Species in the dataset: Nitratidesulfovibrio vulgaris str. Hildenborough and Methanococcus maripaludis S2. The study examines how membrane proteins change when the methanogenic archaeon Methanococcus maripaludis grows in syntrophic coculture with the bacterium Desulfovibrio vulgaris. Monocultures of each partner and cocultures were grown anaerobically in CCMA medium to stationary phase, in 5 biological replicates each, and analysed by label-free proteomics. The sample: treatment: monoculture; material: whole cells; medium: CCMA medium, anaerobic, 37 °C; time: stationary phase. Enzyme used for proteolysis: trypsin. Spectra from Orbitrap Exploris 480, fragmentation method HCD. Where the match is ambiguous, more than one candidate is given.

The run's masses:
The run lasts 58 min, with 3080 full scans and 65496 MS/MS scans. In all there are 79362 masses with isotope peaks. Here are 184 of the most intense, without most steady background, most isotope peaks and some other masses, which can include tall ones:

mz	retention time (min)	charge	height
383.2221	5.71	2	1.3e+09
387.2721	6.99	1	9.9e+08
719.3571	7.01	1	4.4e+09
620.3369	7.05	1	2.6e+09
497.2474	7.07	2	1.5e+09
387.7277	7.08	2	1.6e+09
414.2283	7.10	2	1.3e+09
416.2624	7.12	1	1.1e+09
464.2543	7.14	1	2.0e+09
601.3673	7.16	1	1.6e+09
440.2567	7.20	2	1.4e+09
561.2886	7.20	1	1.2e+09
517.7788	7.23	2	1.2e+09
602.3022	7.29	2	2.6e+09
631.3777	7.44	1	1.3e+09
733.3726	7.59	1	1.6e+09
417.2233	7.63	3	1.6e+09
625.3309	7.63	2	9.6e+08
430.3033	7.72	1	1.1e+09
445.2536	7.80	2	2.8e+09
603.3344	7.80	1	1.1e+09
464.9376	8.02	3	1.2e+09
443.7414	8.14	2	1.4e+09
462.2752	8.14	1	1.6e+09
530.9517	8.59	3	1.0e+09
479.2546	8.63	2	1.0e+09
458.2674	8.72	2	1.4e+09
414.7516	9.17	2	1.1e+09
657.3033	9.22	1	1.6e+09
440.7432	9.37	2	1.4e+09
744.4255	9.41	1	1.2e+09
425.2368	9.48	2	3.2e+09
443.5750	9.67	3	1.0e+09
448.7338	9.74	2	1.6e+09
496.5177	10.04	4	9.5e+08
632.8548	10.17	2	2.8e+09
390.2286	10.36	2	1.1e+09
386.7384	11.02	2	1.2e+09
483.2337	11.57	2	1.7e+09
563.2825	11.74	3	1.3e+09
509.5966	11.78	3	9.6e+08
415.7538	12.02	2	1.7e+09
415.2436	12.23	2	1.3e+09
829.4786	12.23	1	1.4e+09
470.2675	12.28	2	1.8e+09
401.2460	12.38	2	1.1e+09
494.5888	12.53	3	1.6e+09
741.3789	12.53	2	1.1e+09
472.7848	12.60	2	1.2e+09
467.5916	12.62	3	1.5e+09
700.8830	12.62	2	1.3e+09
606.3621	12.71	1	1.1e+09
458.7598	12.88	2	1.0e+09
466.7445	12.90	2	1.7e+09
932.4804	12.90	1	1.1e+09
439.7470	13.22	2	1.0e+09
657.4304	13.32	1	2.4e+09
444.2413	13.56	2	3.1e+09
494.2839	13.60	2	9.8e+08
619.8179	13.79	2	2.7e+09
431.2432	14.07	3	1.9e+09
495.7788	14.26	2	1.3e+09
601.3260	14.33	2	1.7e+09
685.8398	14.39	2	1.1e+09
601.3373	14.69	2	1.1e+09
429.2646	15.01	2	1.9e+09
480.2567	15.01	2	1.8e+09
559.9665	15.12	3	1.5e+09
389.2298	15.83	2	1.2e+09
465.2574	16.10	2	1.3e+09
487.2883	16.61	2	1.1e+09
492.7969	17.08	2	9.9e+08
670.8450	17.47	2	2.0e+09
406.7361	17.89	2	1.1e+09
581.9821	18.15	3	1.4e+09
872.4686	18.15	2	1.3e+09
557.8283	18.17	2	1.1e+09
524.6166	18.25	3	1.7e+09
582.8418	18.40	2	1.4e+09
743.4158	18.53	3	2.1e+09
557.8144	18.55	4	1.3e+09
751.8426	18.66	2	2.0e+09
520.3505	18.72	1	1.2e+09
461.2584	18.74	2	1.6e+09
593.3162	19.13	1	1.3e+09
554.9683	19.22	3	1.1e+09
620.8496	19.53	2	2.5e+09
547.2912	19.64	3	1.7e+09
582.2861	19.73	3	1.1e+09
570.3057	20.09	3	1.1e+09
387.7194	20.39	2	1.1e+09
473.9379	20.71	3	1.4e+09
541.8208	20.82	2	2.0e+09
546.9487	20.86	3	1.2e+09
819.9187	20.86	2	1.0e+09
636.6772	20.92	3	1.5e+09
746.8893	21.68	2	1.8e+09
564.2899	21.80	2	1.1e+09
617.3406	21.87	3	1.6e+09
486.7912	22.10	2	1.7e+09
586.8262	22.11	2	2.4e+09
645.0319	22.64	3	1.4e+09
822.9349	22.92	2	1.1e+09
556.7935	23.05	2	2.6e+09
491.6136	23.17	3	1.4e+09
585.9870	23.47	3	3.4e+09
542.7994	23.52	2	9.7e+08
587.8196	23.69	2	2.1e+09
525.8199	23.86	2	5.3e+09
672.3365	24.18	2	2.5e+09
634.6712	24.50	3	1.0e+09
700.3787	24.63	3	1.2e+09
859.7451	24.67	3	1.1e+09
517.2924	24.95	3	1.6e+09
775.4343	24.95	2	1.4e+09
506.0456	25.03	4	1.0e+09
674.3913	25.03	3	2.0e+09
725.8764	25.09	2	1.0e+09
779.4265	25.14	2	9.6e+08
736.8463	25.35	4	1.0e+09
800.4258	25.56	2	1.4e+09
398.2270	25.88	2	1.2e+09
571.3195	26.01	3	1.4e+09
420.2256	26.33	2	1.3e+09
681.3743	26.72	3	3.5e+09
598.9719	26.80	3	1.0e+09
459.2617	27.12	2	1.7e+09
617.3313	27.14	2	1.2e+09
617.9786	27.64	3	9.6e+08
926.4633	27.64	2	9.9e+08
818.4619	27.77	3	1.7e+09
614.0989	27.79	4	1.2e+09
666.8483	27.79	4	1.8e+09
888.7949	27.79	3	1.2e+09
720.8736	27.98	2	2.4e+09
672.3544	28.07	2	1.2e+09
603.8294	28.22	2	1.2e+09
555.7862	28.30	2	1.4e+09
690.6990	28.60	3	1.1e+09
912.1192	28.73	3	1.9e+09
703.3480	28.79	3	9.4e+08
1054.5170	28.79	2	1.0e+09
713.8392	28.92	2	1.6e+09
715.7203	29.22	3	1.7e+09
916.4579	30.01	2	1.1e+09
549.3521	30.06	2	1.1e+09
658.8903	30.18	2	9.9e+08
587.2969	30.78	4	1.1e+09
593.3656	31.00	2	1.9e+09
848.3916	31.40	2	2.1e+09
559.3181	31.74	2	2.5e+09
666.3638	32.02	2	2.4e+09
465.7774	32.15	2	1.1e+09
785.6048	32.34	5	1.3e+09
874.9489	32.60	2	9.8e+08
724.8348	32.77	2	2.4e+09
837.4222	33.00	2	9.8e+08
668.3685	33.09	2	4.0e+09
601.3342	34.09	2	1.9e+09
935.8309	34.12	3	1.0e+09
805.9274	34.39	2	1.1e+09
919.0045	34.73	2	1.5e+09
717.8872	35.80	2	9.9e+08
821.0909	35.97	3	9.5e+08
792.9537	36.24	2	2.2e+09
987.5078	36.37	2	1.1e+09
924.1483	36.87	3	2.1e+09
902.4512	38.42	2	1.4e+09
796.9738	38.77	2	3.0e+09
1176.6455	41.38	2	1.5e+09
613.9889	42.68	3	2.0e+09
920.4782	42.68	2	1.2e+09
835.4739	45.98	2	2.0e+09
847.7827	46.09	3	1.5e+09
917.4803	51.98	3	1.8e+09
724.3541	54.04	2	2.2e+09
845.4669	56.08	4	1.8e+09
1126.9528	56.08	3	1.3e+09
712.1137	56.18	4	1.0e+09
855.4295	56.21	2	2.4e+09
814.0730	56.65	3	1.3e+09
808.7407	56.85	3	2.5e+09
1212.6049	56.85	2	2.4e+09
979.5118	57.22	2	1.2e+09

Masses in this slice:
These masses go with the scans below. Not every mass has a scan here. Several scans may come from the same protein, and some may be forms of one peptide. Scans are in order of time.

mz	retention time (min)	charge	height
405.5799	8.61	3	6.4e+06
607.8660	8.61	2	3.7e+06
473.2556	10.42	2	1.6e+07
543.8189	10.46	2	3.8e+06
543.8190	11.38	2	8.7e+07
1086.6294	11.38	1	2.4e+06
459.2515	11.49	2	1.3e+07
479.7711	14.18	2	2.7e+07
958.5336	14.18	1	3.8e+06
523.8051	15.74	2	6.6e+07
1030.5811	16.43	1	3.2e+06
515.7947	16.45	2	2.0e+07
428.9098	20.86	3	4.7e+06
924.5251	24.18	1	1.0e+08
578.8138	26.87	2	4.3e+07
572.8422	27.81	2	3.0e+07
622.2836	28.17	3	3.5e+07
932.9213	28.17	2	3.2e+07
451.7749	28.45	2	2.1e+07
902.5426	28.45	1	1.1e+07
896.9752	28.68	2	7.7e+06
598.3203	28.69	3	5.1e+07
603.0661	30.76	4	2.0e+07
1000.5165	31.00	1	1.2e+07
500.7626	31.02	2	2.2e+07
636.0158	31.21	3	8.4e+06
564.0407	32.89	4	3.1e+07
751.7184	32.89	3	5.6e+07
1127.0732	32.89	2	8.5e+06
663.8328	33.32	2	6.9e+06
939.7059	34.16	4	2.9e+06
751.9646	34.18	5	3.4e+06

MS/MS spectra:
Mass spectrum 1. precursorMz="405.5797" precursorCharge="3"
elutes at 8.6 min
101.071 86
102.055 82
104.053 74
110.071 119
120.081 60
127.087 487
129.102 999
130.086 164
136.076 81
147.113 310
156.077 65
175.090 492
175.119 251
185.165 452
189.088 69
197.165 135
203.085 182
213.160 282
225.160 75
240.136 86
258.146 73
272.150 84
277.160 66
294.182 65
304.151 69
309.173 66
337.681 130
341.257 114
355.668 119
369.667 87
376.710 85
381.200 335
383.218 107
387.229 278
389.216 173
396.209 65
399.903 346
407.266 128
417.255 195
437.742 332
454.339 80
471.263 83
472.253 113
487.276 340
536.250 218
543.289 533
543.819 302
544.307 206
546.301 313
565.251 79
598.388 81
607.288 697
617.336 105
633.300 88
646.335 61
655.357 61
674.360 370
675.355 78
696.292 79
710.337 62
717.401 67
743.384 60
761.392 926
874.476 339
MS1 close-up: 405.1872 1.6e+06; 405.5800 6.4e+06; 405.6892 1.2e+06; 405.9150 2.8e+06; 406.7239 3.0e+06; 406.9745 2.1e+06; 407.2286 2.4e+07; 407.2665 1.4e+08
What each peak is:
m/z 147.113: y1 +K
m/z 417.255: y3 +NR
m/z 546.301: y4 +E
m/z 617.336: y5 +A
m/z 309.173: y5++
m/z 674.360: y6 +G
m/z 337.681: y6++
m/z 761.392: y7 +S
m/z 381.200: y7++
m/z 874.476: y8 +I
m/z 437.742: y8++
m/z 487.276: y9++ +V
m/z 543.819: y10++ +L
m/z 341.257: b3 +KLV
m/z 454.339: b4 +I
m/z 598.388: b6 +SG
m/z 129.102: y1-H2O
m/z 130.086: y1-NH3
m/z 743.384: y7-H2O
m/z 225.160: b2-NH3
m/z 399.903: precursor-NH3+++
m/z 240.136: internal-ISG-H2O
m/z 258.146: internal-ISG
m/z 102.055: imm(E)
Matches:
1. KLVISGAENRK - 0.99
Source protein: Glutamate--tRNA ligase (gltX, Q6LYI0)

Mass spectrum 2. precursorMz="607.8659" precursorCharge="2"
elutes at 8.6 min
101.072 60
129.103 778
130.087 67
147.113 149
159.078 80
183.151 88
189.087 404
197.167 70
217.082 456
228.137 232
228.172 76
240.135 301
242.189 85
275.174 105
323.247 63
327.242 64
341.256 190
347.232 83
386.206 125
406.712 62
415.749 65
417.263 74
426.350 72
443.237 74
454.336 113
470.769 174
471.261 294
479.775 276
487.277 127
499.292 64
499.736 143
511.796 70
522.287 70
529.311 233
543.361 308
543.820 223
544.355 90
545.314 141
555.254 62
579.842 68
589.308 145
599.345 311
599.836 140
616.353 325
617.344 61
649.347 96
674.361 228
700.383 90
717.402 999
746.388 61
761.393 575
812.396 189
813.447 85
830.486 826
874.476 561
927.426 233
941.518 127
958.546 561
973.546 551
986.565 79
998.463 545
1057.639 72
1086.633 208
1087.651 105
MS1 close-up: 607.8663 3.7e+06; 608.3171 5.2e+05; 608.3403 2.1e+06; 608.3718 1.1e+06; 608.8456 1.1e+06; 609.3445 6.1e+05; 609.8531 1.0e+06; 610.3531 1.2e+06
Same neutral mass as scan 1, at another charge and at about the same time. Shared peaks include that scan's y1, y3, y5, y6, y7, y8, y9++ and y10++.
What each peak is:
m/z 147.113: y1 +K
m/z 417.263: y3 +NR
m/z 617.344: y5 +AE
m/z 674.361: y6 +G
m/z 761.393: y7 +S
m/z 874.476: y8 +I
m/z 973.546: y9 +V
m/z 487.277: y9++
m/z 1086.633: y10 +L
m/z 543.820: y10++
m/z 242.189: b2 +KL
m/z 341.256: b3 +V
m/z 454.336: b4 +I
m/z 129.103: y1-H2O
m/z 130.087: y1-NH3
m/z 323.247: b3-H2O
Matches:
1. KLVISGAENRK - 0.99
Source protein: Glutamate--tRNA ligase (gltX, Q6LYI0)
Likely interfering peptide: GTVQLTANQRK, charge 2, m/z 608.34; its peaks: b2 159.078, b4 386.206, b5 499.292, y4 545.314, y5 616.353, y6 717.402, y7 830.486, y8 958.546

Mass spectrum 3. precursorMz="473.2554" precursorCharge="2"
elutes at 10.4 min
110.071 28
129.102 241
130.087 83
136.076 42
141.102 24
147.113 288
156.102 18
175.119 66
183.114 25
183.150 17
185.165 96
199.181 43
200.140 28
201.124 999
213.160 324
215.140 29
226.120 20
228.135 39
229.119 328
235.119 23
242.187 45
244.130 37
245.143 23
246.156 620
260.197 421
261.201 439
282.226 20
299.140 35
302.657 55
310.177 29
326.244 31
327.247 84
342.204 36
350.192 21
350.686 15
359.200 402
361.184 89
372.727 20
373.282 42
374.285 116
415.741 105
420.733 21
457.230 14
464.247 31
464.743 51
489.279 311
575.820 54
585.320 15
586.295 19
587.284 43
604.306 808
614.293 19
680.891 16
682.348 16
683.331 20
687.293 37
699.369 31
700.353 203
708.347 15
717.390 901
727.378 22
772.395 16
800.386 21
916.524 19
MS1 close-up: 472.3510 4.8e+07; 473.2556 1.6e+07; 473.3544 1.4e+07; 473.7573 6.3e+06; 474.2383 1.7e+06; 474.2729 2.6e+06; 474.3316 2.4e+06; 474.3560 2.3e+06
What each peak is:
m/z 175.119: y1 +R
m/z 246.156: y2 +A
m/z 361.184: y3 +D
m/z 489.279: y4 +K
m/z 245.143: y4++
m/z 604.306: y5 +D
m/z 302.657: y5++
m/z 717.390: y6 +I
m/z 359.200: y6++
m/z 415.741: y7++ +I
m/z 229.119: b2 +DI
m/z 342.204: b3 +I
m/z 457.230: b4 +D
m/z 585.320: b5 +K
m/z 700.353: b6 +D
m/z 586.295: y5-H2O
m/z 587.284: y5-NH3
m/z 350.192: y6-H2O++
m/z 350.686: y6-NH3++
m/z 682.348: b6-H2O
m/z 683.331: b6-NH3
m/z 201.124: a2
m/z 464.247: precursor-H2O++
m/z 464.743: precursor-NH3++
m/z 244.130: internal-DK
Matches:
1. DIIDKDAR - 0.99
Source protein: Glutamate--tRNA ligase (gltX, Q6LYI0)

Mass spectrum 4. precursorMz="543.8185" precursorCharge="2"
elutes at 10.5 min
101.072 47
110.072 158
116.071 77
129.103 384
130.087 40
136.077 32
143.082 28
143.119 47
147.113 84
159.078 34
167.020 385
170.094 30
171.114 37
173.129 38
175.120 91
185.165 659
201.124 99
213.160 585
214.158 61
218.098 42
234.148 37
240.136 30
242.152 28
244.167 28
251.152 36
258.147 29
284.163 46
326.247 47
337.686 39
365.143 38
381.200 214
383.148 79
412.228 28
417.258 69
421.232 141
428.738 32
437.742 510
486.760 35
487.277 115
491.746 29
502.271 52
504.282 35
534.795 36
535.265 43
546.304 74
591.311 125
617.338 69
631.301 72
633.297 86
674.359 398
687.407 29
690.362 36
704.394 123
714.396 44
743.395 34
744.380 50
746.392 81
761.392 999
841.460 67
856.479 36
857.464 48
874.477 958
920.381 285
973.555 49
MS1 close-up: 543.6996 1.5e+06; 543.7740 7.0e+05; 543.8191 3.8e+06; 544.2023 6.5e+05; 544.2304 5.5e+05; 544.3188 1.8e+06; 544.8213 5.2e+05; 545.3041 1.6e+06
Relative to scan 2, the neutral mass is about 128.09 Da lighter. Recurring here: scan 2's y1, y3, y5, y6, y7, y8, y9 and y9++. Moved by the same mass: that scan's b3 to 213.160 (b2 here), b4 to 326.247 (b3 here).
What each peak is:
m/z 147.113: y1 +K
m/z 417.258: y3 +NR
m/z 546.304: y4 +E
m/z 617.338: y5 +A
m/z 674.359: y6 +G
m/z 337.686: y6++
m/z 761.392: y7 +S
m/z 381.200: y7++
m/z 874.477: y8 +I
m/z 437.742: y8++
m/z 973.555: y9 +V
m/z 487.277: y9++
m/z 213.160: b2 +LV
m/z 326.247: b3 +I
m/z 129.103: y1-H2O
m/z 130.087: y1-NH3
m/z 428.738: y8-H2O++
m/z 185.165: a2
m/z 173.129: internal-IS-CO
m/z 201.124: internal-IS
m/z 240.136: internal-ISG-H2O
m/z 258.147: internal-ISG
Matches:
1. LVISGAENRK - 0.99
Source protein: Glutamate--tRNA ligase (gltX, Q6LYI0)

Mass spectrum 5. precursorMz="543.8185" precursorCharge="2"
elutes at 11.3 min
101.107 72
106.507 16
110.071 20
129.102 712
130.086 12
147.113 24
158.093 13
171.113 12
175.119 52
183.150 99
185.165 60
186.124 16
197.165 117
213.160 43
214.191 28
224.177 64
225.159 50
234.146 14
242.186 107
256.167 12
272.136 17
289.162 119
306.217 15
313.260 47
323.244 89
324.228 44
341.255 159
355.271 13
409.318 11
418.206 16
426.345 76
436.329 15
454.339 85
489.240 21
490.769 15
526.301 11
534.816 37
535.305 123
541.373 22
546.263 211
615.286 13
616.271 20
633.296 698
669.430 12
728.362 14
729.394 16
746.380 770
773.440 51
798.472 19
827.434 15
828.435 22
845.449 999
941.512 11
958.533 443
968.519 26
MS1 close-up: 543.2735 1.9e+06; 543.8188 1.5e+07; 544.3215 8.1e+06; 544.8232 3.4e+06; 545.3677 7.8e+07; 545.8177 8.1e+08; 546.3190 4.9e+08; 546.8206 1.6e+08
Relative to scan 2, this peptide measures about 128.09 Da lighter. Shared peaks include that scan's b2, b3 and b4. Moved by the same mass: that scan's y3 to 289.162 (y2 here), y5 to 489.240 (y4 here), y6 to 546.263 (y5 here), y7 to 633.296 (y6 here), y8 to 746.380 (y7 here).
What each peak is:
m/z 175.119: y1 +R
m/z 289.162: y2 +N
m/z 418.206: y3 +E
m/z 489.240: y4 +A
m/z 546.263: y5 +G
m/z 633.296: y6 +S
m/z 746.380: y7 +I
m/z 845.449: y8 +V
m/z 958.533: y9 +L
m/z 242.186: b2 +KL
m/z 341.255: b3 +V
m/z 454.339: b4 +I
m/z 541.373: b5 +S
m/z 669.430: b7 +GA
m/z 798.472: b8 +E
m/z 158.093: y1-NH3
m/z 272.136: y2-NH3
m/z 615.286: y6-H2O
m/z 616.271: y6-NH3
m/z 827.434: y8-H2O
m/z 941.512: y9-NH3
m/z 224.177: b2-H2O
m/z 225.159: b2-NH3
m/z 323.244: b3-H2O
m/z 324.228: b3-NH3
m/z 436.329: b4-H2O
m/z 101.107: a1
m/z 214.191: a2
m/z 313.260: a3
m/z 426.345: a4
m/z 534.816: precursor-H2O++
m/z 535.305: precursor-NH3++
m/z 185.165: internal-LV-CO
m/z 213.160: internal-LV
Matches:
1. KLVISGAENR - 0.99
Source protein: Glutamate--tRNA ligase (gltX, Q6LYI0)

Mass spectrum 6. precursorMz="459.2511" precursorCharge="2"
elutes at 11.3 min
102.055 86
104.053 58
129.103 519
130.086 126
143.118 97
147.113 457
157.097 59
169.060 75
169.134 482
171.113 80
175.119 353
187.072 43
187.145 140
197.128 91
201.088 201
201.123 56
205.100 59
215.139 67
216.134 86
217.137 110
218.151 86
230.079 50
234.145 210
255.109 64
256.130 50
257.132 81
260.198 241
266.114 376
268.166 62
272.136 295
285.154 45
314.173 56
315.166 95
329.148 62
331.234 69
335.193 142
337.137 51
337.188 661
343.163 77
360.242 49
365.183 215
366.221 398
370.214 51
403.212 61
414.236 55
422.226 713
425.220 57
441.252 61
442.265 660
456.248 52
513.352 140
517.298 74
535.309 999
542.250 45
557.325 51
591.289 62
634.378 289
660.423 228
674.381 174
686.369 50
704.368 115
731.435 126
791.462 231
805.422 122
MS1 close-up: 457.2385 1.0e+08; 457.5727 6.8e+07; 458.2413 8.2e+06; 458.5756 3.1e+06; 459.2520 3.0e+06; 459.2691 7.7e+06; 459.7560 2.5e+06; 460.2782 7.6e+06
What each peak is:
m/z 147.113: y1 +K
m/z 234.145: y2 +S
m/z 335.193: y3 +T
m/z 422.226: y4 +S
m/z 535.309: y5 +L
m/z 634.378: y6 +V
m/z 731.435: y7 +P
m/z 366.221: y7++
m/z 187.072: b2 +EG
m/z 129.103: y1-H2O
m/z 130.086: y1-NH3
m/z 216.134: y2-H2O
m/z 517.298: y5-H2O
m/z 169.060: b2-H2O
m/z 266.114: b3-H2O
m/z 365.183: b4-H2O
m/z 102.055: a1
m/z 256.130: a3
m/z 169.134: internal-PV-CO
m/z 197.128: internal-PV
m/z 201.123: internal-LS
Matches:
1. EGPVLSTSK - 0.99
Source protein: Glutamate--tRNA ligase (gltX, Q6LYI0)

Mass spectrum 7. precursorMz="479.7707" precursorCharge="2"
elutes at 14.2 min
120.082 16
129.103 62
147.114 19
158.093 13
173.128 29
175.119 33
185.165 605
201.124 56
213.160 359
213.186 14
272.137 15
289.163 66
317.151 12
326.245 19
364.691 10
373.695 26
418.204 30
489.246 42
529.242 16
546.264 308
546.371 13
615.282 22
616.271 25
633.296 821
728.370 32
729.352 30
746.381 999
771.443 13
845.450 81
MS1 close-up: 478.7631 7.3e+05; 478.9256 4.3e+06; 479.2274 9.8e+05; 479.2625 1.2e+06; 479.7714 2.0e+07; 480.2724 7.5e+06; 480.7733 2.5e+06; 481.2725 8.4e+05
Compared with scan 4, the neutral mass is about 128.10 Da lighter. Shared peaks include that scan's b2 and b3. Moved by the same mass: that scan's y3 to 289.163 (y2 here), y4 to 418.204 (y3 here), y5 to 489.246 (y4 here), y6 to 546.264 (y5 here), y7 to 633.296 (y6 here).
What each peak is:
m/z 175.119: y1 +R
m/z 289.163: y2 +N
m/z 418.204: y3 +E
m/z 489.246: y4 +A
m/z 546.264: y5 +G
m/z 633.296: y6 +S
m/z 317.151: y6++
m/z 746.381: y7 +I
m/z 373.695: y7++
m/z 845.450: y8 +V
m/z 213.160: b2 +LV
m/z 326.245: b3 +I
m/z 158.093: y1-NH3
m/z 272.137: y2-NH3
m/z 529.242: y5-NH3
m/z 615.282: y6-H2O
m/z 616.271: y6-NH3
m/z 728.370: y7-H2O
m/z 729.352: y7-NH3
m/z 364.691: y7-H2O++
m/z 185.165: a2
m/z 173.128: internal-IS-CO
m/z 201.124: internal-IS
Matches:
1. LVISGAENR - 0.99
Source protein: Glutamate--tRNA ligase (gltX, Q6LYI0)

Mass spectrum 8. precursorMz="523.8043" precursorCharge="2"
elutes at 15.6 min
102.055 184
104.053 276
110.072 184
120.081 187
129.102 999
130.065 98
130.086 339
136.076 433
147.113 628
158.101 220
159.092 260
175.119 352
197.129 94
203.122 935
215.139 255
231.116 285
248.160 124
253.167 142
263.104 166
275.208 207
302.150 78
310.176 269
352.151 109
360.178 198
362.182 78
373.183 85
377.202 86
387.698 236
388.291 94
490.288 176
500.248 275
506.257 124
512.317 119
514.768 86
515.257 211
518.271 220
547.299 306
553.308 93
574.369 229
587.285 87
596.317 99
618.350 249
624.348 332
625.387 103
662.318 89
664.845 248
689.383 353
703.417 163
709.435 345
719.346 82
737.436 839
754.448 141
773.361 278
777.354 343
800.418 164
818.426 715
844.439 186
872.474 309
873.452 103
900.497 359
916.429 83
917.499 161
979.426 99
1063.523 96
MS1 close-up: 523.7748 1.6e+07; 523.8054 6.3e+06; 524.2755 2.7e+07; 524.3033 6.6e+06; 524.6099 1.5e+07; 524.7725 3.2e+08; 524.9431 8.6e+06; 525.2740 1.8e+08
What each peak is:
m/z 147.113: y1 +K
m/z 310.176: y2 +Y
m/z 553.308: b5
m/z 624.348: b6 +A
m/z 737.436: b7 +L
m/z 900.497: b8 +Y
m/z 129.102: y1-H2O
m/z 130.086: y1-NH3
m/z 709.435: a7
m/z 102.055: imm(E)
m/z 136.076: imm(Y)
Matches:
1. GIRPEALYK - 0.75
Source protein: Glutamate--tRNA ligase (gltX, Q6LYI0), if the peptide is right
Likely interfering peptide: MVEAGALETK, charge 2, m/z 524.77; its peaks: b2 231.116, y2 248.160, y3 377.202, y4 490.288, y6 618.350, y7 689.383, y8 818.426, y9 917.499

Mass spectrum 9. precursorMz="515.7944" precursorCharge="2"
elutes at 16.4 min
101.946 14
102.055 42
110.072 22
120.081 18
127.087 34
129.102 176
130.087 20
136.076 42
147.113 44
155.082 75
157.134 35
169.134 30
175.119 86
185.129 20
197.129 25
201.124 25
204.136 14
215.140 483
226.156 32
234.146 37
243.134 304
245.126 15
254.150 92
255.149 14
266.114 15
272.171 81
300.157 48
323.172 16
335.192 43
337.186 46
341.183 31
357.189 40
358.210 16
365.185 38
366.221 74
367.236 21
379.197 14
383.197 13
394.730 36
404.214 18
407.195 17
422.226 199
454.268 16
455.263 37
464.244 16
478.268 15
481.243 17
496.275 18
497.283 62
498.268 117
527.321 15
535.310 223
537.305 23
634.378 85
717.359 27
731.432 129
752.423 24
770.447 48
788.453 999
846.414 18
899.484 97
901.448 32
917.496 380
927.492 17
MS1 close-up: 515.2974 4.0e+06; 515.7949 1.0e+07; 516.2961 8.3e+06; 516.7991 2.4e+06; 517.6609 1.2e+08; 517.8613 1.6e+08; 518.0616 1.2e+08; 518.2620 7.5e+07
Against scan 6, this peptide measures about 113.09 Da heavier. The peaks in common include that scan's y1, y2, y3, y4, y5, y6, y7 and y7++. Shifted by that mass: scan 6's b2 to 300.157 (b3 here).
What each peak is:
m/z 147.113: y1 +K
m/z 234.146: y2 +S
m/z 335.192: y3 +T
m/z 422.226: y4 +S
m/z 535.310: y5 +L
m/z 634.378: y6 +V
m/z 731.432: y7 +P
m/z 366.221: y7++
m/z 788.453: y8 +G
m/z 394.730: y8++
m/z 917.496: y9 +E
m/z 243.134: b2 +IE
m/z 300.157: b3 +G
m/z 496.275: b5 +PV
m/z 129.102: y1-H2O
m/z 130.087: y1-NH3
m/z 404.214: y4-H2O
m/z 770.447: y8-H2O
m/z 899.484: y9-H2O
m/z 379.197: b4-H2O
m/z 478.268: b5-H2O
m/z 215.140: a2
m/z 127.087: internal-GP-CO
m/z 155.082: internal-GP
m/z 169.134: internal-PV-CO
m/z 197.129: internal-PV
m/z 201.124: internal-LS
m/z 254.150: internal-GPV
m/z 367.236: internal-GPVL
m/z 102.055: imm(E)
Matches:
1. IEGPVLSTSK - 0.99
Source protein: Glutamate--tRNA ligase (gltX, Q6LYI0)

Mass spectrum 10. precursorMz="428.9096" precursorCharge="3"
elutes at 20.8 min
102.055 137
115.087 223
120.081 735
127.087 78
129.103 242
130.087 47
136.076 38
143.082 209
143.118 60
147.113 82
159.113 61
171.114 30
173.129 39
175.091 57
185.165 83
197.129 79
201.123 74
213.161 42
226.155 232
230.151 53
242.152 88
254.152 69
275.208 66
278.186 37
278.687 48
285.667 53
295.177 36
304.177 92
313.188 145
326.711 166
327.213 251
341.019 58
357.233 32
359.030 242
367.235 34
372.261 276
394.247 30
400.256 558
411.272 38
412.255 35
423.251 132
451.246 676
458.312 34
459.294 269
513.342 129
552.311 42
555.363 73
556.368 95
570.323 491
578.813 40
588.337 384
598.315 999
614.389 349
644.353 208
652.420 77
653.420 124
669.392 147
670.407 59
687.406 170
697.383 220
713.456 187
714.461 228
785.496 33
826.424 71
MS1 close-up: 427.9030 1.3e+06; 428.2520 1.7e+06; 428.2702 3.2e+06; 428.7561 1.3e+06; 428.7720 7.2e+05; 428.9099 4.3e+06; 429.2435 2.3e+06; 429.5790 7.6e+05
What each peak is:
m/z 147.113: y1 +K
m/z 275.208: y2 +K
m/z 372.261: y3 +P
m/z 459.294: y4 +S
m/z 230.151: y4++
m/z 588.337: y5 +E
m/z 687.406: y6 +V
m/z 304.177: b2 +RF
m/z 451.246: b3 +F
m/z 598.315: b4 +F
m/z 697.383: b5 +V
m/z 826.424: b6 +E
m/z 129.103: y1-H2O
m/z 130.087: y1-NH3
m/z 570.323: y5-H2O
m/z 285.667: y5-H2O++
m/z 669.392: y6-H2O
m/z 423.251: a3
m/z 226.155: internal-PK
m/z 295.177: internal-SPK-H2O
m/z 313.188: internal-SPK
m/z 102.055: imm(E)
m/z 120.081: imm(F)
Matches:
1. RFFFVESPKK - 0.99
Source protein: Glutamate--tRNA ligase (gltX, Q6LYI0)
Likely interfering peptide: AAVTIPGVK, charge 2, m/z 428.27; its peaks: b2 143.082, b3 242.152, y4 400.256, y5 513.342, y6 614.389, y7 713.456

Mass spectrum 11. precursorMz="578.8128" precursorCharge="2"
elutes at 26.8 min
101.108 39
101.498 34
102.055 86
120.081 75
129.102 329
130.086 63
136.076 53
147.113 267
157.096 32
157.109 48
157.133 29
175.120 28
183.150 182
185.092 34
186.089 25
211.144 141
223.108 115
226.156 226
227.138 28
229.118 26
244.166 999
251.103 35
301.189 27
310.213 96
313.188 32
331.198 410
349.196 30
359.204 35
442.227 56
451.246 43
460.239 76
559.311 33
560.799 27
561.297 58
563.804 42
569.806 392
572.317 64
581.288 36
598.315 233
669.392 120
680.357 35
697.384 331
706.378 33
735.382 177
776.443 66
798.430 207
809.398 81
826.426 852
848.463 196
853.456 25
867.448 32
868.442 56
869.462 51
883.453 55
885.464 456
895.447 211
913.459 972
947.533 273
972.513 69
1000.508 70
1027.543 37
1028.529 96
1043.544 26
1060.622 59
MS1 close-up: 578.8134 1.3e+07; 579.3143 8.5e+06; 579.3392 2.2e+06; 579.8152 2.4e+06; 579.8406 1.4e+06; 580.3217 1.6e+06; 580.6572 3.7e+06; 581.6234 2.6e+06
Compared with scan 10, the neutral mass is about 128.10 Da lighter. Recurring here: scan 10's b3, b4, b5, b6 and y1. Moved by the same mass: that scan's y3 to 244.166 (y2 here), y4 to 331.198 (y3 here), y5 to 460.239 (y4 here), y6 to 559.311 (y5 here).
What each peak is:
m/z 147.113: y1 +K
m/z 244.166: y2 +P
m/z 331.198: y3 +S
m/z 460.239: y4 +E
m/z 559.311: y5 +V
m/z 706.378: y6 +F
m/z 1000.508: y8 +FF
m/z 451.246: b3 +RFF
m/z 598.315: b4 +F
m/z 697.384: b5 +V
m/z 349.196: b5++
m/z 826.426: b6 +E
m/z 913.459: b7 +S
m/z 129.102: y1-H2O
m/z 130.086: y1-NH3
m/z 226.156: y2-H2O
m/z 227.138: y2-NH3
m/z 313.188: y3-H2O
m/z 442.227: y4-H2O
m/z 581.288: b4-NH3
m/z 680.357: b5-NH3
m/z 809.398: b6-NH3
m/z 895.447: b7-H2O
m/z 669.392: a5
m/z 798.430: a6
m/z 885.464: a7
m/z 569.806: precursor-H2O++
m/z 157.096: internal-SP-CO
m/z 185.092: internal-SP
m/z 229.118: internal-VE
m/z 101.108: imm(K)
m/z 102.055: imm(E)
m/z 120.081: imm(F)
Matches:
1. RFFFVESPK - 0.99
Source protein: Glutamate--tRNA ligase (gltX, Q6LYI0)

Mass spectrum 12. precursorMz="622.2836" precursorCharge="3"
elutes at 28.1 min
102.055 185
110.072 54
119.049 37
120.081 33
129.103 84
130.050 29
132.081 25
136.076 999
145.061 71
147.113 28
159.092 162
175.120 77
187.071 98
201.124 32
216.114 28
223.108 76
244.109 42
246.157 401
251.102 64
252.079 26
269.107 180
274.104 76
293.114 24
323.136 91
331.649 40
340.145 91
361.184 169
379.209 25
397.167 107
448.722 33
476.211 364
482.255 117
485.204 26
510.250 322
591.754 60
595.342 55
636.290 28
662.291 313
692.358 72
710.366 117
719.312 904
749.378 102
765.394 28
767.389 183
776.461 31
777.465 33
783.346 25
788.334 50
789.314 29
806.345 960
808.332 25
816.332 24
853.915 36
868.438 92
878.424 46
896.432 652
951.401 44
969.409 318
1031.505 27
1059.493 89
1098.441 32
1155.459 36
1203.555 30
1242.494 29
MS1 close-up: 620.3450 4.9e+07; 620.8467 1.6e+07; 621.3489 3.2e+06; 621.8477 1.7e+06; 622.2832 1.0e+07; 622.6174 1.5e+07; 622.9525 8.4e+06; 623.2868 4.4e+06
What each peak is:
m/z 175.120: y1 +R
m/z 246.157: y2 +A
m/z 361.184: y3 +D
m/z 476.211: y4 +D
m/z 662.291: y5 +W
m/z 331.649: y5++
m/z 719.312: y6 +G
m/z 806.345: y7 +S
m/z 969.409: y8 +Y
m/z 485.204: y8++
m/z 1098.441: y9 +E
m/z 1242.494: y11 +SG
m/z 269.107: b2 +MH
m/z 340.145: b3 +A
m/z 397.167: b4 +G
m/z 510.250: b5 +I
m/z 710.366: b7 +LS
m/z 767.389: b8 +G
m/z 896.432: b9 +E
m/z 448.722: b9++
m/z 1059.493: b10 +Y
m/z 1203.555: b12 +SG
m/z 323.136: y5-NH3++
m/z 788.334: y7-H2O
m/z 789.314: y7-NH3
m/z 951.401: y8-H2O
m/z 692.358: b7-H2O
m/z 749.378: b8-H2O
m/z 878.424: b9-H2O
m/z 482.255: a5
m/z 868.438: a9
m/z 1031.505: a10
m/z 145.061: internal-SG
m/z 187.071: internal-GE
m/z 201.124: internal-LS
m/z 216.114: internal-GW-CO
m/z 223.108: internal-YS-CO
m/z 244.109: internal-GW
m/z 251.102: internal-YS
m/z 274.104: internal-SGE
m/z 293.114: internal-EY
m/z 379.209: internal-HAGI
m/z 102.055: imm(E)
m/z 110.072: imm(H)
m/z 136.076: imm(Y)
m/z 159.092: imm(W)
Matches:
1. MHAGILSGEYSGWDDAR - 0.99
Source protein: Glutamate--tRNA ligase (gltX, Q6LYI0)

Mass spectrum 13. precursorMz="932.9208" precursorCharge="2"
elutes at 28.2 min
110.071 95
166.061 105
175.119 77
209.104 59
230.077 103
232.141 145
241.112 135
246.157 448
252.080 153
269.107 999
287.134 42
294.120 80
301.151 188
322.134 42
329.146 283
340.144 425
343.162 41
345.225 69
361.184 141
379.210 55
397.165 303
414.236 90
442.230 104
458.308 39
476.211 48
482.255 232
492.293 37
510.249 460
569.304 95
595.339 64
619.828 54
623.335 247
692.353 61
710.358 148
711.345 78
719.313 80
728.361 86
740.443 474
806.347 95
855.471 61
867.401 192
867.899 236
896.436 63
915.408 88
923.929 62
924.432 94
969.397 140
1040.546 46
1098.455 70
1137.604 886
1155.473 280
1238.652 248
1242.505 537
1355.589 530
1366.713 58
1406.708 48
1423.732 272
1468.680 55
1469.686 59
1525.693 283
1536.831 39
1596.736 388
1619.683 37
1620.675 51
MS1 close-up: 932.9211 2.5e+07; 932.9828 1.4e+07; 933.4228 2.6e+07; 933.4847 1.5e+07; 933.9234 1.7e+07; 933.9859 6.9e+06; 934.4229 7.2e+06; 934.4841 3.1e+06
Same neutral mass as scan 12, in a different charge state and at about the same time. Shared peaks include scan 12's y1, y2, y3, y4, y6, y7, y9 and y11.
What each peak is:
m/z 175.119: y1 +R
m/z 246.157: y2 +A
m/z 361.184: y3 +D
m/z 476.211: y4 +D
m/z 719.313: y6 +GW
m/z 806.347: y7 +S
m/z 1098.455: y9 +EY
m/z 1155.473: y10 +G
m/z 1242.505: y11 +S
m/z 1355.589: y12 +L
m/z 1468.680: y13 +I
m/z 1525.693: y14 +G
m/z 1596.736: y15 +A
m/z 867.401: y16++ +H
m/z 269.107: b2 +MH
m/z 340.144: b3 +A
m/z 397.165: b4 +G
m/z 510.249: b5 +I
m/z 623.335: b6 +L
m/z 896.436: b9 +SGE
m/z 1619.683: b15
m/z 322.134: b3-H2O
m/z 692.353: b7-H2O
m/z 241.112: a2
m/z 482.255: a5
m/z 595.339: a6
m/z 209.104: internal-HA
m/z 379.210: internal-HAGI
m/z 110.071: imm(H)
m/z 867.899: y16++ iso1
m/z 1469.686: y13 iso1
m/z 1620.675: b15 iso1
Matches:
1. MHAGILSGEYSGWDDAR - 0.99
Source protein: Glutamate--tRNA ligase (gltX, Q6LYI0)

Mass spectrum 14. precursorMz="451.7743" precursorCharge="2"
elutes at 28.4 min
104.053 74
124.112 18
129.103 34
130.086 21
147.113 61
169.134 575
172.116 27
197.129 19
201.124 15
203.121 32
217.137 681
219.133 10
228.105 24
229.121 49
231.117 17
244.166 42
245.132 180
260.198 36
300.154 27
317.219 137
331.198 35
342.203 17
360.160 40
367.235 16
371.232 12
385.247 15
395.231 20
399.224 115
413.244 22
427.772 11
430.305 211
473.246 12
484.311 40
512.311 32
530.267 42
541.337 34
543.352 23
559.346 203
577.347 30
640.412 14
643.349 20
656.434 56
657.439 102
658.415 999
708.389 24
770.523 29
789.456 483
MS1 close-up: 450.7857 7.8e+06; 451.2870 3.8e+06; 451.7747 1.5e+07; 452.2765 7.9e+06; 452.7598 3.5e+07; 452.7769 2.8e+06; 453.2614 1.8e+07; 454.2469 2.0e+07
What each peak is:
m/z 147.113: y1 +K
m/z 260.198: y2 +I
m/z 317.219: y3 +G
m/z 430.305: y4 +I
m/z 559.346: y5 +E
m/z 658.415: y6 +V
m/z 789.456: y7 +M
m/z 395.231: y7++
m/z 245.132: b2 +LM
m/z 473.246: b4 +VE
m/z 643.349: b6 +IG
m/z 129.103: y1-H2O
m/z 130.086: y1-NH3
m/z 541.337: y5-H2O
m/z 217.137: a2
m/z 201.124: internal-VE-CO
m/z 203.121: internal-MV-CO
m/z 229.121: internal-VE
m/z 231.117: internal-MV
m/z 300.154: internal-EIG
m/z 342.203: internal-VEI
m/z 360.160: internal-MVE
m/z 399.224: internal-VEIG
m/z 413.244: internal-EIGI
m/z 104.053: imm(M)
Matches:
1. LMVEIGIK - 0.99
Source protein: Glutamate--tRNA ligase (gltX, Q6LYI0)

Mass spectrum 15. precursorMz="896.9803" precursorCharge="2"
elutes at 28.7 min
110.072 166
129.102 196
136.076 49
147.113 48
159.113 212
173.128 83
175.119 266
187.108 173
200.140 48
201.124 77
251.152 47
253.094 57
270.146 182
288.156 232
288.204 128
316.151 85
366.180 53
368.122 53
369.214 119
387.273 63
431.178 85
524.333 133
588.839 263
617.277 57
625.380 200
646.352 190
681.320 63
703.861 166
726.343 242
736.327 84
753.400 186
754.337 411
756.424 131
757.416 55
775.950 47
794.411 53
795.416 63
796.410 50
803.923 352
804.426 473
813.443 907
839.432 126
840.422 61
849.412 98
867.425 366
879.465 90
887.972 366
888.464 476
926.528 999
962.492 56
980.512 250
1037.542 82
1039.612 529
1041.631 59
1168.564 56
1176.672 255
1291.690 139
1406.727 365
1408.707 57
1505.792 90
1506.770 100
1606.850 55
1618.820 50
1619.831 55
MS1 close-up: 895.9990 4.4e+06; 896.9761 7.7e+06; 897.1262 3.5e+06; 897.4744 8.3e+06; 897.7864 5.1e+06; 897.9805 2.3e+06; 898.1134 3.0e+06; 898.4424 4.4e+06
What each peak is:
m/z 175.119: y1 +R
m/z 288.204: y2 +L
m/z 387.273: y3 +V
m/z 524.333: y4 +H
m/z 625.380: y5 +T
m/z 756.424: y6 +M
m/z 813.443: y7 +G
m/z 926.528: y8 +L
m/z 1039.612: y9 +L
m/z 1176.672: y10 +H
m/z 588.839: y10++
m/z 1291.690: y11 +D
m/z 646.352: y11++
m/z 1406.727: y12 +D
m/z 703.861: y12++
m/z 1505.792: y13 +V
m/z 753.400: y13++
m/z 1606.850: y14 +T
m/z 803.923: y14++
m/z 187.108: b2 +SV
m/z 288.156: b3 +T
m/z 617.277: b6 +VDD
m/z 754.337: b7 +H
m/z 867.425: b8 +L
m/z 980.512: b9 +L
m/z 1168.564: b11 +GM
m/z 1618.820: b15
m/z 796.410: y7-NH3
m/z 270.146: b3-H2O
m/z 369.214: b4-H2O
m/z 736.327: b7-H2O
m/z 849.412: b8-H2O
m/z 962.492: b9-H2O
m/z 159.113: a2
m/z 726.343: a7
m/z 839.432: a8
m/z 887.972: precursor-H2O++
m/z 888.464: precursor-NH3++
m/z 173.128: internal-VT-CO
m/z 201.124: internal-VT
m/z 251.152: internal-HL
m/z 253.094: internal-DH
m/z 316.151: internal-TVD
m/z 366.180: internal-DHL
m/z 368.122: internal-DDH
m/z 431.178: internal-TVDD
m/z 110.072: imm(H)
m/z 804.426: y14++ iso1
m/z 1619.831: b15 iso1
Matches:
1. SVTVDDHLLGMTHVLR - 0.99
Source protein: Glutamate--tRNA ligase (gltX, Q6LYI0)

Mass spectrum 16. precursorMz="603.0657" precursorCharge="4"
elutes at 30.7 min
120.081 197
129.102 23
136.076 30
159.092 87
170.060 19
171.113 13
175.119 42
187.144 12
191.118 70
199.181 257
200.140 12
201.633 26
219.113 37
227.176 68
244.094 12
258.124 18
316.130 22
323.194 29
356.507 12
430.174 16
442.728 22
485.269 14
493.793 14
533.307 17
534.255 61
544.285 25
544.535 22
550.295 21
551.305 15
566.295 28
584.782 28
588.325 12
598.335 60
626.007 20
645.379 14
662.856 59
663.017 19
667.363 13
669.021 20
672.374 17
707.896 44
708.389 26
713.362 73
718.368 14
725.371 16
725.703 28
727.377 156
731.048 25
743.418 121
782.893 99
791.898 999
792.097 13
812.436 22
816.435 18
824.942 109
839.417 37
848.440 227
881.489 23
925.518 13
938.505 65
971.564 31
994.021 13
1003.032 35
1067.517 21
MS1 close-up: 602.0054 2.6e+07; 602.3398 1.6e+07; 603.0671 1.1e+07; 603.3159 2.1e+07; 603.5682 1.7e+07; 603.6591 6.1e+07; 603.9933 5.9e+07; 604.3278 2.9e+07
What each peak is:
m/z 175.119: y1 +R
m/z 201.633: y3++ +AR
m/z 645.379: y5 +KD
m/z 323.194: y5++
m/z 493.793: y8++ +IID
m/z 551.305: y9++ +D
m/z 672.374: y11++ +NK
m/z 707.896: y12++ +A
m/z 743.418: y13++ +A
m/z 824.942: y14++ +Y
m/z 550.295: y14+++
m/z 881.489: y15++ +L
m/z 938.505: y16++ +N
m/z 626.007: y16+++
m/z 1003.032: y17++ +E
m/z 669.021: y17+++
m/z 731.048: y18+++ +W
m/z 219.113: b2 +FA
m/z 816.435: y14-NH3++
m/z 994.021: y17-H2O++
m/z 191.118: a2
m/z 430.174: internal-WEN
m/z 120.081: imm(F)
m/z 136.076: imm(Y)
m/z 159.092: imm(W)
Matches:
1. FAWENLYAANKDIIDKDARR - 0.99
Source protein: Glutamate--tRNA ligase (gltX, Q6LYI0)
Likely interfering peptide: LIEEENRLVFYVER, charge 3, m/z 603.66; its peaks: b2 227.176, y4 566.295, y5 713.362, y6 812.436, y7 925.518

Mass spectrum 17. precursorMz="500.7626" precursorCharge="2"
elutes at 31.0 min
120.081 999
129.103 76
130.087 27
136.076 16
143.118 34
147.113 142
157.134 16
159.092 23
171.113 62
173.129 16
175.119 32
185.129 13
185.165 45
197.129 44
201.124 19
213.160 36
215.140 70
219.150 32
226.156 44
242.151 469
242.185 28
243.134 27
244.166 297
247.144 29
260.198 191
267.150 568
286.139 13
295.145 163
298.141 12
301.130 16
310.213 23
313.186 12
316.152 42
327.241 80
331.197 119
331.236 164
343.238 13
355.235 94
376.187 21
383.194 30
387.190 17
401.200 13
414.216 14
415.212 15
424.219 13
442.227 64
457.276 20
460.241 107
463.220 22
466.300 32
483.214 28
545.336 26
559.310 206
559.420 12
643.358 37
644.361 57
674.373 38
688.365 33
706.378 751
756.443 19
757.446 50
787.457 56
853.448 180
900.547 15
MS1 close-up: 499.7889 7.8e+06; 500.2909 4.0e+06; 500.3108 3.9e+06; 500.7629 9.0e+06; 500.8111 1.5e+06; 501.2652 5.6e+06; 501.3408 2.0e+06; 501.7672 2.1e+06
Compared with scan 11, the neutral mass is about 156.10 Da lighter. Shared peaks include scan 11's y1, y2, y3, y4, y5 and y6. Moved by the same mass: that scan's b3 to 295.145 (b2 here).
What each peak is:
m/z 147.113: y1 +K
m/z 244.166: y2 +P
m/z 331.197: y3 +S
m/z 460.241: y4 +E
m/z 559.310: y5 +V
m/z 706.378: y6 +F
m/z 853.448: y7 +F
m/z 295.145: b2 +FF
m/z 129.103: y1-H2O
m/z 130.087: y1-NH3
m/z 226.156: y2-H2O
m/z 313.186: y3-H2O
m/z 442.227: y4-H2O
m/z 688.365: y6-H2O
m/z 267.150: a2
m/z 414.216: a3
m/z 219.150: internal-FV-CO
m/z 247.144: internal-FV
m/z 298.141: internal-VES-H2O
m/z 316.152: internal-VES
m/z 376.187: internal-FVE
m/z 463.220: internal-FVES
m/z 120.081: imm(F)
Matches:
1. FFFVESPK - 0.99
Source protein: Glutamate--tRNA ligase (gltX, Q6LYI0)
Likely interfering peptide: ELLWNVPK, charge 2, m/z 499.79; its peaks: b2 243.134, y3 343.238, y4 457.276, y5 643.358, y6 756.443

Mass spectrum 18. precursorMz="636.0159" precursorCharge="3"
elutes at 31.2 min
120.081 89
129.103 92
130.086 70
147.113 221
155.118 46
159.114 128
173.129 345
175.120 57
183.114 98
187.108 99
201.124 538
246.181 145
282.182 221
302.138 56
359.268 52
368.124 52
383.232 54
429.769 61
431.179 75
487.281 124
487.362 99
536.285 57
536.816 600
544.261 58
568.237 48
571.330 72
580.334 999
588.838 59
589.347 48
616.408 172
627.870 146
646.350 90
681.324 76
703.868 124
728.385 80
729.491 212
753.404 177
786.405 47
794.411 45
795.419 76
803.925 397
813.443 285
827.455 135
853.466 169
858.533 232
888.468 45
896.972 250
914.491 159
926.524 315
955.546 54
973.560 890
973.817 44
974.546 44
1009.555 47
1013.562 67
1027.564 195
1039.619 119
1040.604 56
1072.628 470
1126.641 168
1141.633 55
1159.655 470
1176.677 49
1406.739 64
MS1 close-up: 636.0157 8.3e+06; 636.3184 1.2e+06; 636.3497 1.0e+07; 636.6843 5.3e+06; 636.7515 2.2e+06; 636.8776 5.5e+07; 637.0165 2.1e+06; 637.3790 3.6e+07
Relative to scan 15, the neutral mass is about 113.08 Da heavier. Recurring here: scan 15's y9, y10, y10++, y11++, y12, y12++, y13++ and y14++.
What each peak is:
m/z 175.120: y1 +R
m/z 813.443: y7
m/z 926.524: y8 +L
m/z 1039.619: y9 +L
m/z 1176.677: y10 +H
m/z 588.838: y10++
m/z 646.350: y11++ +D
m/z 1406.739: y12 +D
m/z 703.868: y12++
m/z 753.404: y13++ +V
m/z 803.925: y14++ +T
m/z 536.285: y14+++
m/z 853.466: y15++ +V
m/z 896.972: y16++ +S
m/z 201.124: b2 +LS
m/z 795.419: y7-H2O
m/z 1159.655: y10-NH3
m/z 580.334: y10-NH3++
m/z 888.468: y16-NH3++
m/z 183.114: b2-H2O
m/z 282.182: b3-H2O
m/z 383.232: b4-H2O
m/z 173.129: a2
m/z 159.114: internal-SV-CO
m/z 187.108: internal-SV
m/z 368.124: internal-DDH
m/z 431.179: internal-TVDD
Matches:
1. LSVTVDDHLLGMTHVLR - 0.99
Source protein: Glutamate--tRNA ligase (gltX, Q6LYI0)

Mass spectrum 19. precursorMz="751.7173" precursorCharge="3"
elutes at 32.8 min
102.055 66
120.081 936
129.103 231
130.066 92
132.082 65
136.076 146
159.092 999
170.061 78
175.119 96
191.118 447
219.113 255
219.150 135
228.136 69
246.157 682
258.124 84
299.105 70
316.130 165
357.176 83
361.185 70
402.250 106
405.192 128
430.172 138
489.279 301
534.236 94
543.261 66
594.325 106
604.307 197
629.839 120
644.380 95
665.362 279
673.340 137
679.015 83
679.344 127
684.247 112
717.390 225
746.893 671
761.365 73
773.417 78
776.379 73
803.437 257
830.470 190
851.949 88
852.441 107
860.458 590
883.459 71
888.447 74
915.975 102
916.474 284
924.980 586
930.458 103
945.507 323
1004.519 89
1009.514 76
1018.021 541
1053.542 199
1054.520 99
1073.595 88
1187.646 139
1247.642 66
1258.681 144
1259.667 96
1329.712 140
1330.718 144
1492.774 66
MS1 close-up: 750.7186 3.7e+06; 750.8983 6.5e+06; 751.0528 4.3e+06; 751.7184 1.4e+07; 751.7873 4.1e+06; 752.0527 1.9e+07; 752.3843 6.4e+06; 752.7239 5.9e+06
Against scan 16, this peptide measures about 156.10 Da lighter. Recurring here: that scan's b2 and y1. Moved by the same mass, divided by the ion's charge: scan 16's y5 to 489.279 (y4 here), y11++ to 594.325 (y10++ here), y12++ to 629.839 (y11++ here), y13++ to 665.362 (y12++ here), y14++ to 746.893 (y13++ here).
What each peak is:
m/z 175.119: y1 +R
m/z 246.157: y2 +A
m/z 361.185: y3 +D
m/z 489.279: y4 +K
m/z 604.307: y5 +D
m/z 717.390: y6 +I
m/z 830.470: y7 +I
m/z 945.507: y8 +D
m/z 1073.595: y9 +K
m/z 1187.646: y10 +N
m/z 594.325: y10++
m/z 1258.681: y11 +A
m/z 629.839: y11++
m/z 1329.712: y12 +A
m/z 665.362: y12++
m/z 1492.774: y13 +Y
m/z 746.893: y13++
m/z 803.437: y14++ +L
m/z 860.458: y15++ +N
m/z 924.980: y16++ +E
m/z 1018.021: y17++ +W
m/z 679.015: y17+++
m/z 1053.542: y18++ +A
m/z 219.113: b2 +FA
m/z 405.192: b3 +W
m/z 534.236: b4 +E
m/z 761.365: b6 +NL
m/z 851.949: y15-NH3++
m/z 915.975: y16-H2O++
m/z 916.474: y16-NH3++
m/z 1009.514: y17-NH3++
m/z 191.118: a2
m/z 228.136: internal-NL
m/z 258.124: internal-AW
m/z 316.130: internal-WE
m/z 357.176: internal-ENL
m/z 430.172: internal-WEN
m/z 543.261: internal-WENL
m/z 102.055: imm(E)
m/z 120.081: imm(F)
m/z 136.076: imm(Y)
m/z 159.092: imm(W)
m/z 679.344: y17+++ iso1
m/z 1330.718: y12 iso1
Matches:
1. FAWENLYAANKDIIDKDAR - 0.99
Source protein: Glutamate--tRNA ligase (gltX, Q6LYI0)

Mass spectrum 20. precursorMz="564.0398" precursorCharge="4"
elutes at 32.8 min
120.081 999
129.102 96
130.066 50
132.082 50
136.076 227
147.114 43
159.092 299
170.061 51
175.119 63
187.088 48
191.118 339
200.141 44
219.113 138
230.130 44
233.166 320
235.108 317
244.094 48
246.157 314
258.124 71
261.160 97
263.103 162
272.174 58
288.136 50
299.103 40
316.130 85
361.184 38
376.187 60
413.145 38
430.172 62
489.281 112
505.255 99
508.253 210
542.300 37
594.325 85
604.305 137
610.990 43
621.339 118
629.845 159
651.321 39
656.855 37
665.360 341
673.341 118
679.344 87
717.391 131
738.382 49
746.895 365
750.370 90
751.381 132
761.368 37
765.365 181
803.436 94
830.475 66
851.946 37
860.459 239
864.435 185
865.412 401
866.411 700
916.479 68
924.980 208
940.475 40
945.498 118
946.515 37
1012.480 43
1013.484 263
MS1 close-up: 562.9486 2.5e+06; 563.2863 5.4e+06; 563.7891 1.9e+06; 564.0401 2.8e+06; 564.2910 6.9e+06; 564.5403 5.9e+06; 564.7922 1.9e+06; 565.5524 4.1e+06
Same neutral mass as scan 19, in a different charge state and at about the same time. Shared peaks include scan 19's y8, y10++, y11++, y12++, y13++, y14++, y15++ and y16++.
What each peak is:
m/z 175.119: y1 +R
m/z 246.157: y2 +A
m/z 361.184: y3 +D
m/z 489.281: y4 +K
m/z 604.305: y5 +D
m/z 717.391: y6 +I
m/z 830.475: y7 +I
m/z 945.498: y8 +D
m/z 594.325: y10++ +NK
m/z 629.845: y11++ +A
m/z 665.360: y12++ +A
m/z 746.895: y13++ +Y
m/z 803.436: y14++ +L
m/z 860.459: y15++ +N
m/z 924.980: y16++ +E
m/z 219.113: b2 +FA
m/z 761.368: b6
m/z 656.855: y12-NH3++
m/z 738.382: y13-NH3++
m/z 851.946: y15-NH3++
m/z 191.118: a2
m/z 230.130: internal-AW-CO
m/z 235.108: internal-YA
m/z 244.094: internal-EN
m/z 258.124: internal-AW
m/z 288.136: internal-WE-CO
m/z 316.130: internal-WE
m/z 430.172: internal-WEN
m/z 120.081: imm(F)
m/z 136.076: imm(Y)
m/z 159.092: imm(W)
Matches:
1. FAWENLYAANKDIIDKDAR - 0.99
Source protein: Glutamate--tRNA ligase (gltX, Q6LYI0)
Likely interfering peptide: LFDELGFER, charge 2, m/z 563.29; its peaks: b2 261.160, b3 376.187, y4 508.253, y5 621.339, y7 865.412, y8 1012.480

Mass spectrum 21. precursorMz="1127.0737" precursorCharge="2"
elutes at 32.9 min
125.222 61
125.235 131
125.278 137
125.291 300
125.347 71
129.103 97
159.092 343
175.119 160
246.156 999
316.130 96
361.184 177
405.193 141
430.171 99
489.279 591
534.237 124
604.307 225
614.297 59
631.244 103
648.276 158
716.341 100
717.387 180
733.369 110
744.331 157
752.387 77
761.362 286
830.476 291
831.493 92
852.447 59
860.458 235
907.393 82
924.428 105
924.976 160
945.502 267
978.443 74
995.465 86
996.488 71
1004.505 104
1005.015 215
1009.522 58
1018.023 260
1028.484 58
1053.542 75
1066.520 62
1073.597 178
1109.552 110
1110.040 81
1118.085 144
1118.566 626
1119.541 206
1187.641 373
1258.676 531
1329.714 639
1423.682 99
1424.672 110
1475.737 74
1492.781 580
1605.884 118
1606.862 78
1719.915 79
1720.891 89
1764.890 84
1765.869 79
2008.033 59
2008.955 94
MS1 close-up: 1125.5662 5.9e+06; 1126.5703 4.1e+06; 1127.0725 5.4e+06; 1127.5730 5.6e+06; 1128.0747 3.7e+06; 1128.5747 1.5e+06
The same neutral mass as scan 20, at another charge and at about the same time. Recurring here: scan 20's y3, y4, y5, y6, y7, y8, y15++ and y16++.
What each peak is:
m/z 175.119: y1 +R
m/z 246.156: y2 +A
m/z 361.184: y3 +D
m/z 489.279: y4 +K
m/z 604.307: y5 +D
m/z 717.387: y6 +I
m/z 830.476: y7 +I
m/z 945.502: y8 +D
m/z 1073.597: y9 +K
m/z 1187.641: y10 +N
m/z 1258.676: y11 +A
m/z 1329.714: y12 +A
m/z 1492.781: y13 +Y
m/z 1605.884: y14 +L
m/z 1719.915: y15 +N
m/z 860.458: y15++
m/z 924.976: y16++ +E
m/z 1018.023: y17++ +W
m/z 1053.542: y18++ +A
m/z 405.193: b3 +FAW
m/z 534.237: b4 +E
m/z 648.276: b5 +N
m/z 761.362: b6 +L
m/z 924.428: b7 +Y
m/z 995.465: b8 +A
m/z 1423.682: b12
m/z 1004.505: b17++
m/z 1475.737: y13-NH3
m/z 631.244: b5-NH3
m/z 744.331: b6-NH3
m/z 907.393: b7-NH3
m/z 978.443: b8-NH3
m/z 733.369: a6
m/z 1118.566: precursor-NH3++
m/z 316.130: internal-WE
m/z 430.171: internal-WEN
m/z 159.092: imm(W)
m/z 1005.015: b17++ iso1
Matches:
1. FAWENLYAANKDIIDKDAR - 0.99
Source protein: Glutamate--tRNA ligase (gltX, Q6LYI0)

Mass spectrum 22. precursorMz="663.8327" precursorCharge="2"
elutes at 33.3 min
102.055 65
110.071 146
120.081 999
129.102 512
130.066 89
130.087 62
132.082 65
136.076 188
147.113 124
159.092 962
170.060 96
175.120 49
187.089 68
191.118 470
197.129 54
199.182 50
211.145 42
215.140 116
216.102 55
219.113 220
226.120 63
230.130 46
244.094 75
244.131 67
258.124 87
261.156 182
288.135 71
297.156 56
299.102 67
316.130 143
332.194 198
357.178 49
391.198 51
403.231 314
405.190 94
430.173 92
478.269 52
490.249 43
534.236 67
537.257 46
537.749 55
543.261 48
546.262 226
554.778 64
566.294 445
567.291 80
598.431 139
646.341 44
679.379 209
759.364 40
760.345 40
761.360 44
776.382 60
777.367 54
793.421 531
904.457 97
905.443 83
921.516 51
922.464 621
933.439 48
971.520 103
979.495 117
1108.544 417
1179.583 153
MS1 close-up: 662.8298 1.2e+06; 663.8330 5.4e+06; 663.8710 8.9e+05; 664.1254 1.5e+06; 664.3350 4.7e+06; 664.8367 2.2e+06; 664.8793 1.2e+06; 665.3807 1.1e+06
Compared with scan 19, the neutral mass is about 926.48 Da lighter. Shared peaks include scan 19's b2, b3, b4 and b6. Shifted by that mass, divided by the ion's charge: scan 19's y9 to 147.113 (y1 here), y11 to 332.194 (y3 here), y12 to 403.231 (y4 here), y13 to 566.294 (y5 here), y17++ to 554.778 (y9++ here).
What each peak is:
m/z 147.113: y1 +K
m/z 261.156: y2 +N
m/z 332.194: y3 +A
m/z 403.231: y4 +A
m/z 566.294: y5 +Y
m/z 679.379: y6 +L
m/z 793.421: y7 +N
m/z 922.464: y8 +E
m/z 1108.544: y9 +W
m/z 554.778: y9++
m/z 1179.583: y10 +A
m/z 219.113: b2 +FA
m/z 405.190: b3 +W
m/z 534.236: b4 +E
m/z 761.360: b6 +NL
m/z 129.102: y1-H2O
m/z 130.087: y1-NH3
m/z 244.131: y2-NH3
m/z 904.457: y8-H2O
m/z 905.443: y8-NH3
m/z 546.262: y9-NH3++
m/z 191.118: a2
m/z 230.130: internal-AW-CO
m/z 244.094: internal-EN
m/z 258.124: internal-AW
m/z 288.135: internal-WE-CO
m/z 316.130: internal-WE
m/z 357.178: internal-ENL
m/z 391.198: internal-NLY
m/z 430.173: internal-WEN
m/z 543.261: internal-WENL
m/z 102.055: imm(E)
m/z 120.081: imm(F)
m/z 136.076: imm(Y)
m/z 159.092: imm(W)
Matches:
1. FAWENLYAANK - 0.99
Source protein: Glutamate--tRNA ligase (gltX, Q6LYI0)

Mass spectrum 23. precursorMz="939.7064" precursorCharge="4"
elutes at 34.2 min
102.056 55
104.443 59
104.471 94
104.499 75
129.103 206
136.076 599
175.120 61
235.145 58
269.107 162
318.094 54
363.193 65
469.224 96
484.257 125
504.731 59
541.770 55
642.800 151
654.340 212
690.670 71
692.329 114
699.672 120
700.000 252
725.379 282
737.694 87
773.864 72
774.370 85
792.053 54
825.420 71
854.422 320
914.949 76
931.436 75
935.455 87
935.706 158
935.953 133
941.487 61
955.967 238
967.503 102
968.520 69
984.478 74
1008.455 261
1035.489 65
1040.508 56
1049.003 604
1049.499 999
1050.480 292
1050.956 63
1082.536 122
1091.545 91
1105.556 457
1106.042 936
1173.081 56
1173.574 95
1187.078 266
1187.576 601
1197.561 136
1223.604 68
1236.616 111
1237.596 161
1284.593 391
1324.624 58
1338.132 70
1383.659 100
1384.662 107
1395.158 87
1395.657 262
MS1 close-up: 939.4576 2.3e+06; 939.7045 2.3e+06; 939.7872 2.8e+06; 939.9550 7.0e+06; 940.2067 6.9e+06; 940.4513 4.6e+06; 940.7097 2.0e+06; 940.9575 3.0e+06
What each peak is:
m/z 175.120: y1 +R
m/z 469.224: y3 +MY
m/z 654.340: y5 +GK
m/z 725.379: y6 +A
m/z 363.193: y6++
m/z 854.422: y7 +E
m/z 967.503: y8 +L
m/z 484.257: y8++
m/z 1082.536: y9 +D
m/z 541.770: y9++
m/z 1197.561: y10 +D
m/z 1284.593: y11 +S
m/z 642.800: y11++
m/z 1383.659: y12 +V
m/z 692.329: y12++
m/z 773.864: y13++ +Y
m/z 1040.508: y27+++
m/z 269.107: b2 +MH
m/z 955.967: b16++
m/z 984.478: b17++ +G
m/z 1049.003: b18++ +E
m/z 699.672: b18+++
m/z 1187.078: b20++ +IY
m/z 1236.616: b21++ +V
m/z 1395.158: b24++ +SDD
m/z 935.455: precursor-NH3++++
m/z 318.094: internal-SDD
m/z 102.056: imm(E)
m/z 136.076: imm(Y)
m/z 700.000: b18+++ iso1
m/z 774.370: y13++ iso1
m/z 935.706: precursor-NH3++++ iso1
m/z 935.953: precursor-NH3++++ iso2
m/z 1049.499: b18++ iso1
m/z 1187.576: b20++ iso1
m/z 1384.662: y12 iso1
m/z 1395.657: b24++ iso1
Matches:
1. MHPDRSELGNRELLFDGEIYVSDDLEAGKMYR - 0.99
Source protein: Glutamate--tRNA ligase (gltX, Q6LYI0)

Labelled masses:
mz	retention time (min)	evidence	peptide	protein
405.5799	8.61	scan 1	KLVISGAENRK	gltX
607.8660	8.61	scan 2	KLVISGAENRK	gltX
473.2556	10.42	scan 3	DIIDKDAR	gltX
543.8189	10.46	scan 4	LVISGAENRK	gltX
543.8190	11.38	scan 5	KLVISGAENR	gltX
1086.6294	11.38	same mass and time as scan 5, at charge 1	KLVISGAENR	gltX
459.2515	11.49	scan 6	EGPVLSTSK	gltX
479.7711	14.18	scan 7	LVISGAENR	gltX
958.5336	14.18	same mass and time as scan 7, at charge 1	LVISGAENR	gltX
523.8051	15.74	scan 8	GIRPEALYK (uncertain)	gltX, if the peptide is right
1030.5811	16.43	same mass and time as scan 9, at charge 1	IEGPVLSTSK	gltX
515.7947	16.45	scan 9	IEGPVLSTSK	gltX
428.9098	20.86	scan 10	RFFFVESPKK	gltX
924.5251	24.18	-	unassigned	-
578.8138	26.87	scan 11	RFFFVESPK	gltX
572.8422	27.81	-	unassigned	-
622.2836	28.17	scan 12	MHAGILSGEYSGWDDAR	gltX
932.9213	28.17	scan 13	MHAGILSGEYSGWDDAR	gltX
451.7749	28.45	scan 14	LMVEIGIK	gltX
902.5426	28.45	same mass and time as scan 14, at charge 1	LMVEIGIK	gltX
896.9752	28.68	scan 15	SVTVDDHLLGMTHVLR	gltX
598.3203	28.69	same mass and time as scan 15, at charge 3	SVTVDDHLLGMTHVLR	gltX
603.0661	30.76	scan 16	FAWENLYAANKDIIDKDARR	gltX
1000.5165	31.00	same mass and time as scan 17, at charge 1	FFFVESPK	gltX
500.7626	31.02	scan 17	FFFVESPK	gltX
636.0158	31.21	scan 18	LSVTVDDHLLGMTHVLR	gltX
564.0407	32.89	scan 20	FAWENLYAANKDIIDKDAR	gltX
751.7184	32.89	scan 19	FAWENLYAANKDIIDKDAR	gltX
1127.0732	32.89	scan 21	FAWENLYAANKDIIDKDAR	gltX
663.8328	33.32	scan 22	FAWENLYAANK	gltX
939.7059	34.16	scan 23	MHPDRSELGNRELLFDGEIYVSDDLEAGKMYR	gltX
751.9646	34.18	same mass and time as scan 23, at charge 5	MHPDRSELGNRELLFDGEIYVSDDLEAGKMYR	gltX

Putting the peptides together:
- Scans 1, 2, 3, 4, 5, 6, 7, 9, 10, 11, 12, 13, 14, 15, 16, 17, 18, 19, 20, 21, 22 and 23: 18 peptides of Glutamate--tRNA ligase (gltX, Q6LYI0). These scans cover residues 273-289, 322-348, 368-375, 381-419 and 424-455 of its 555 residues. Scan 8 may belong here too.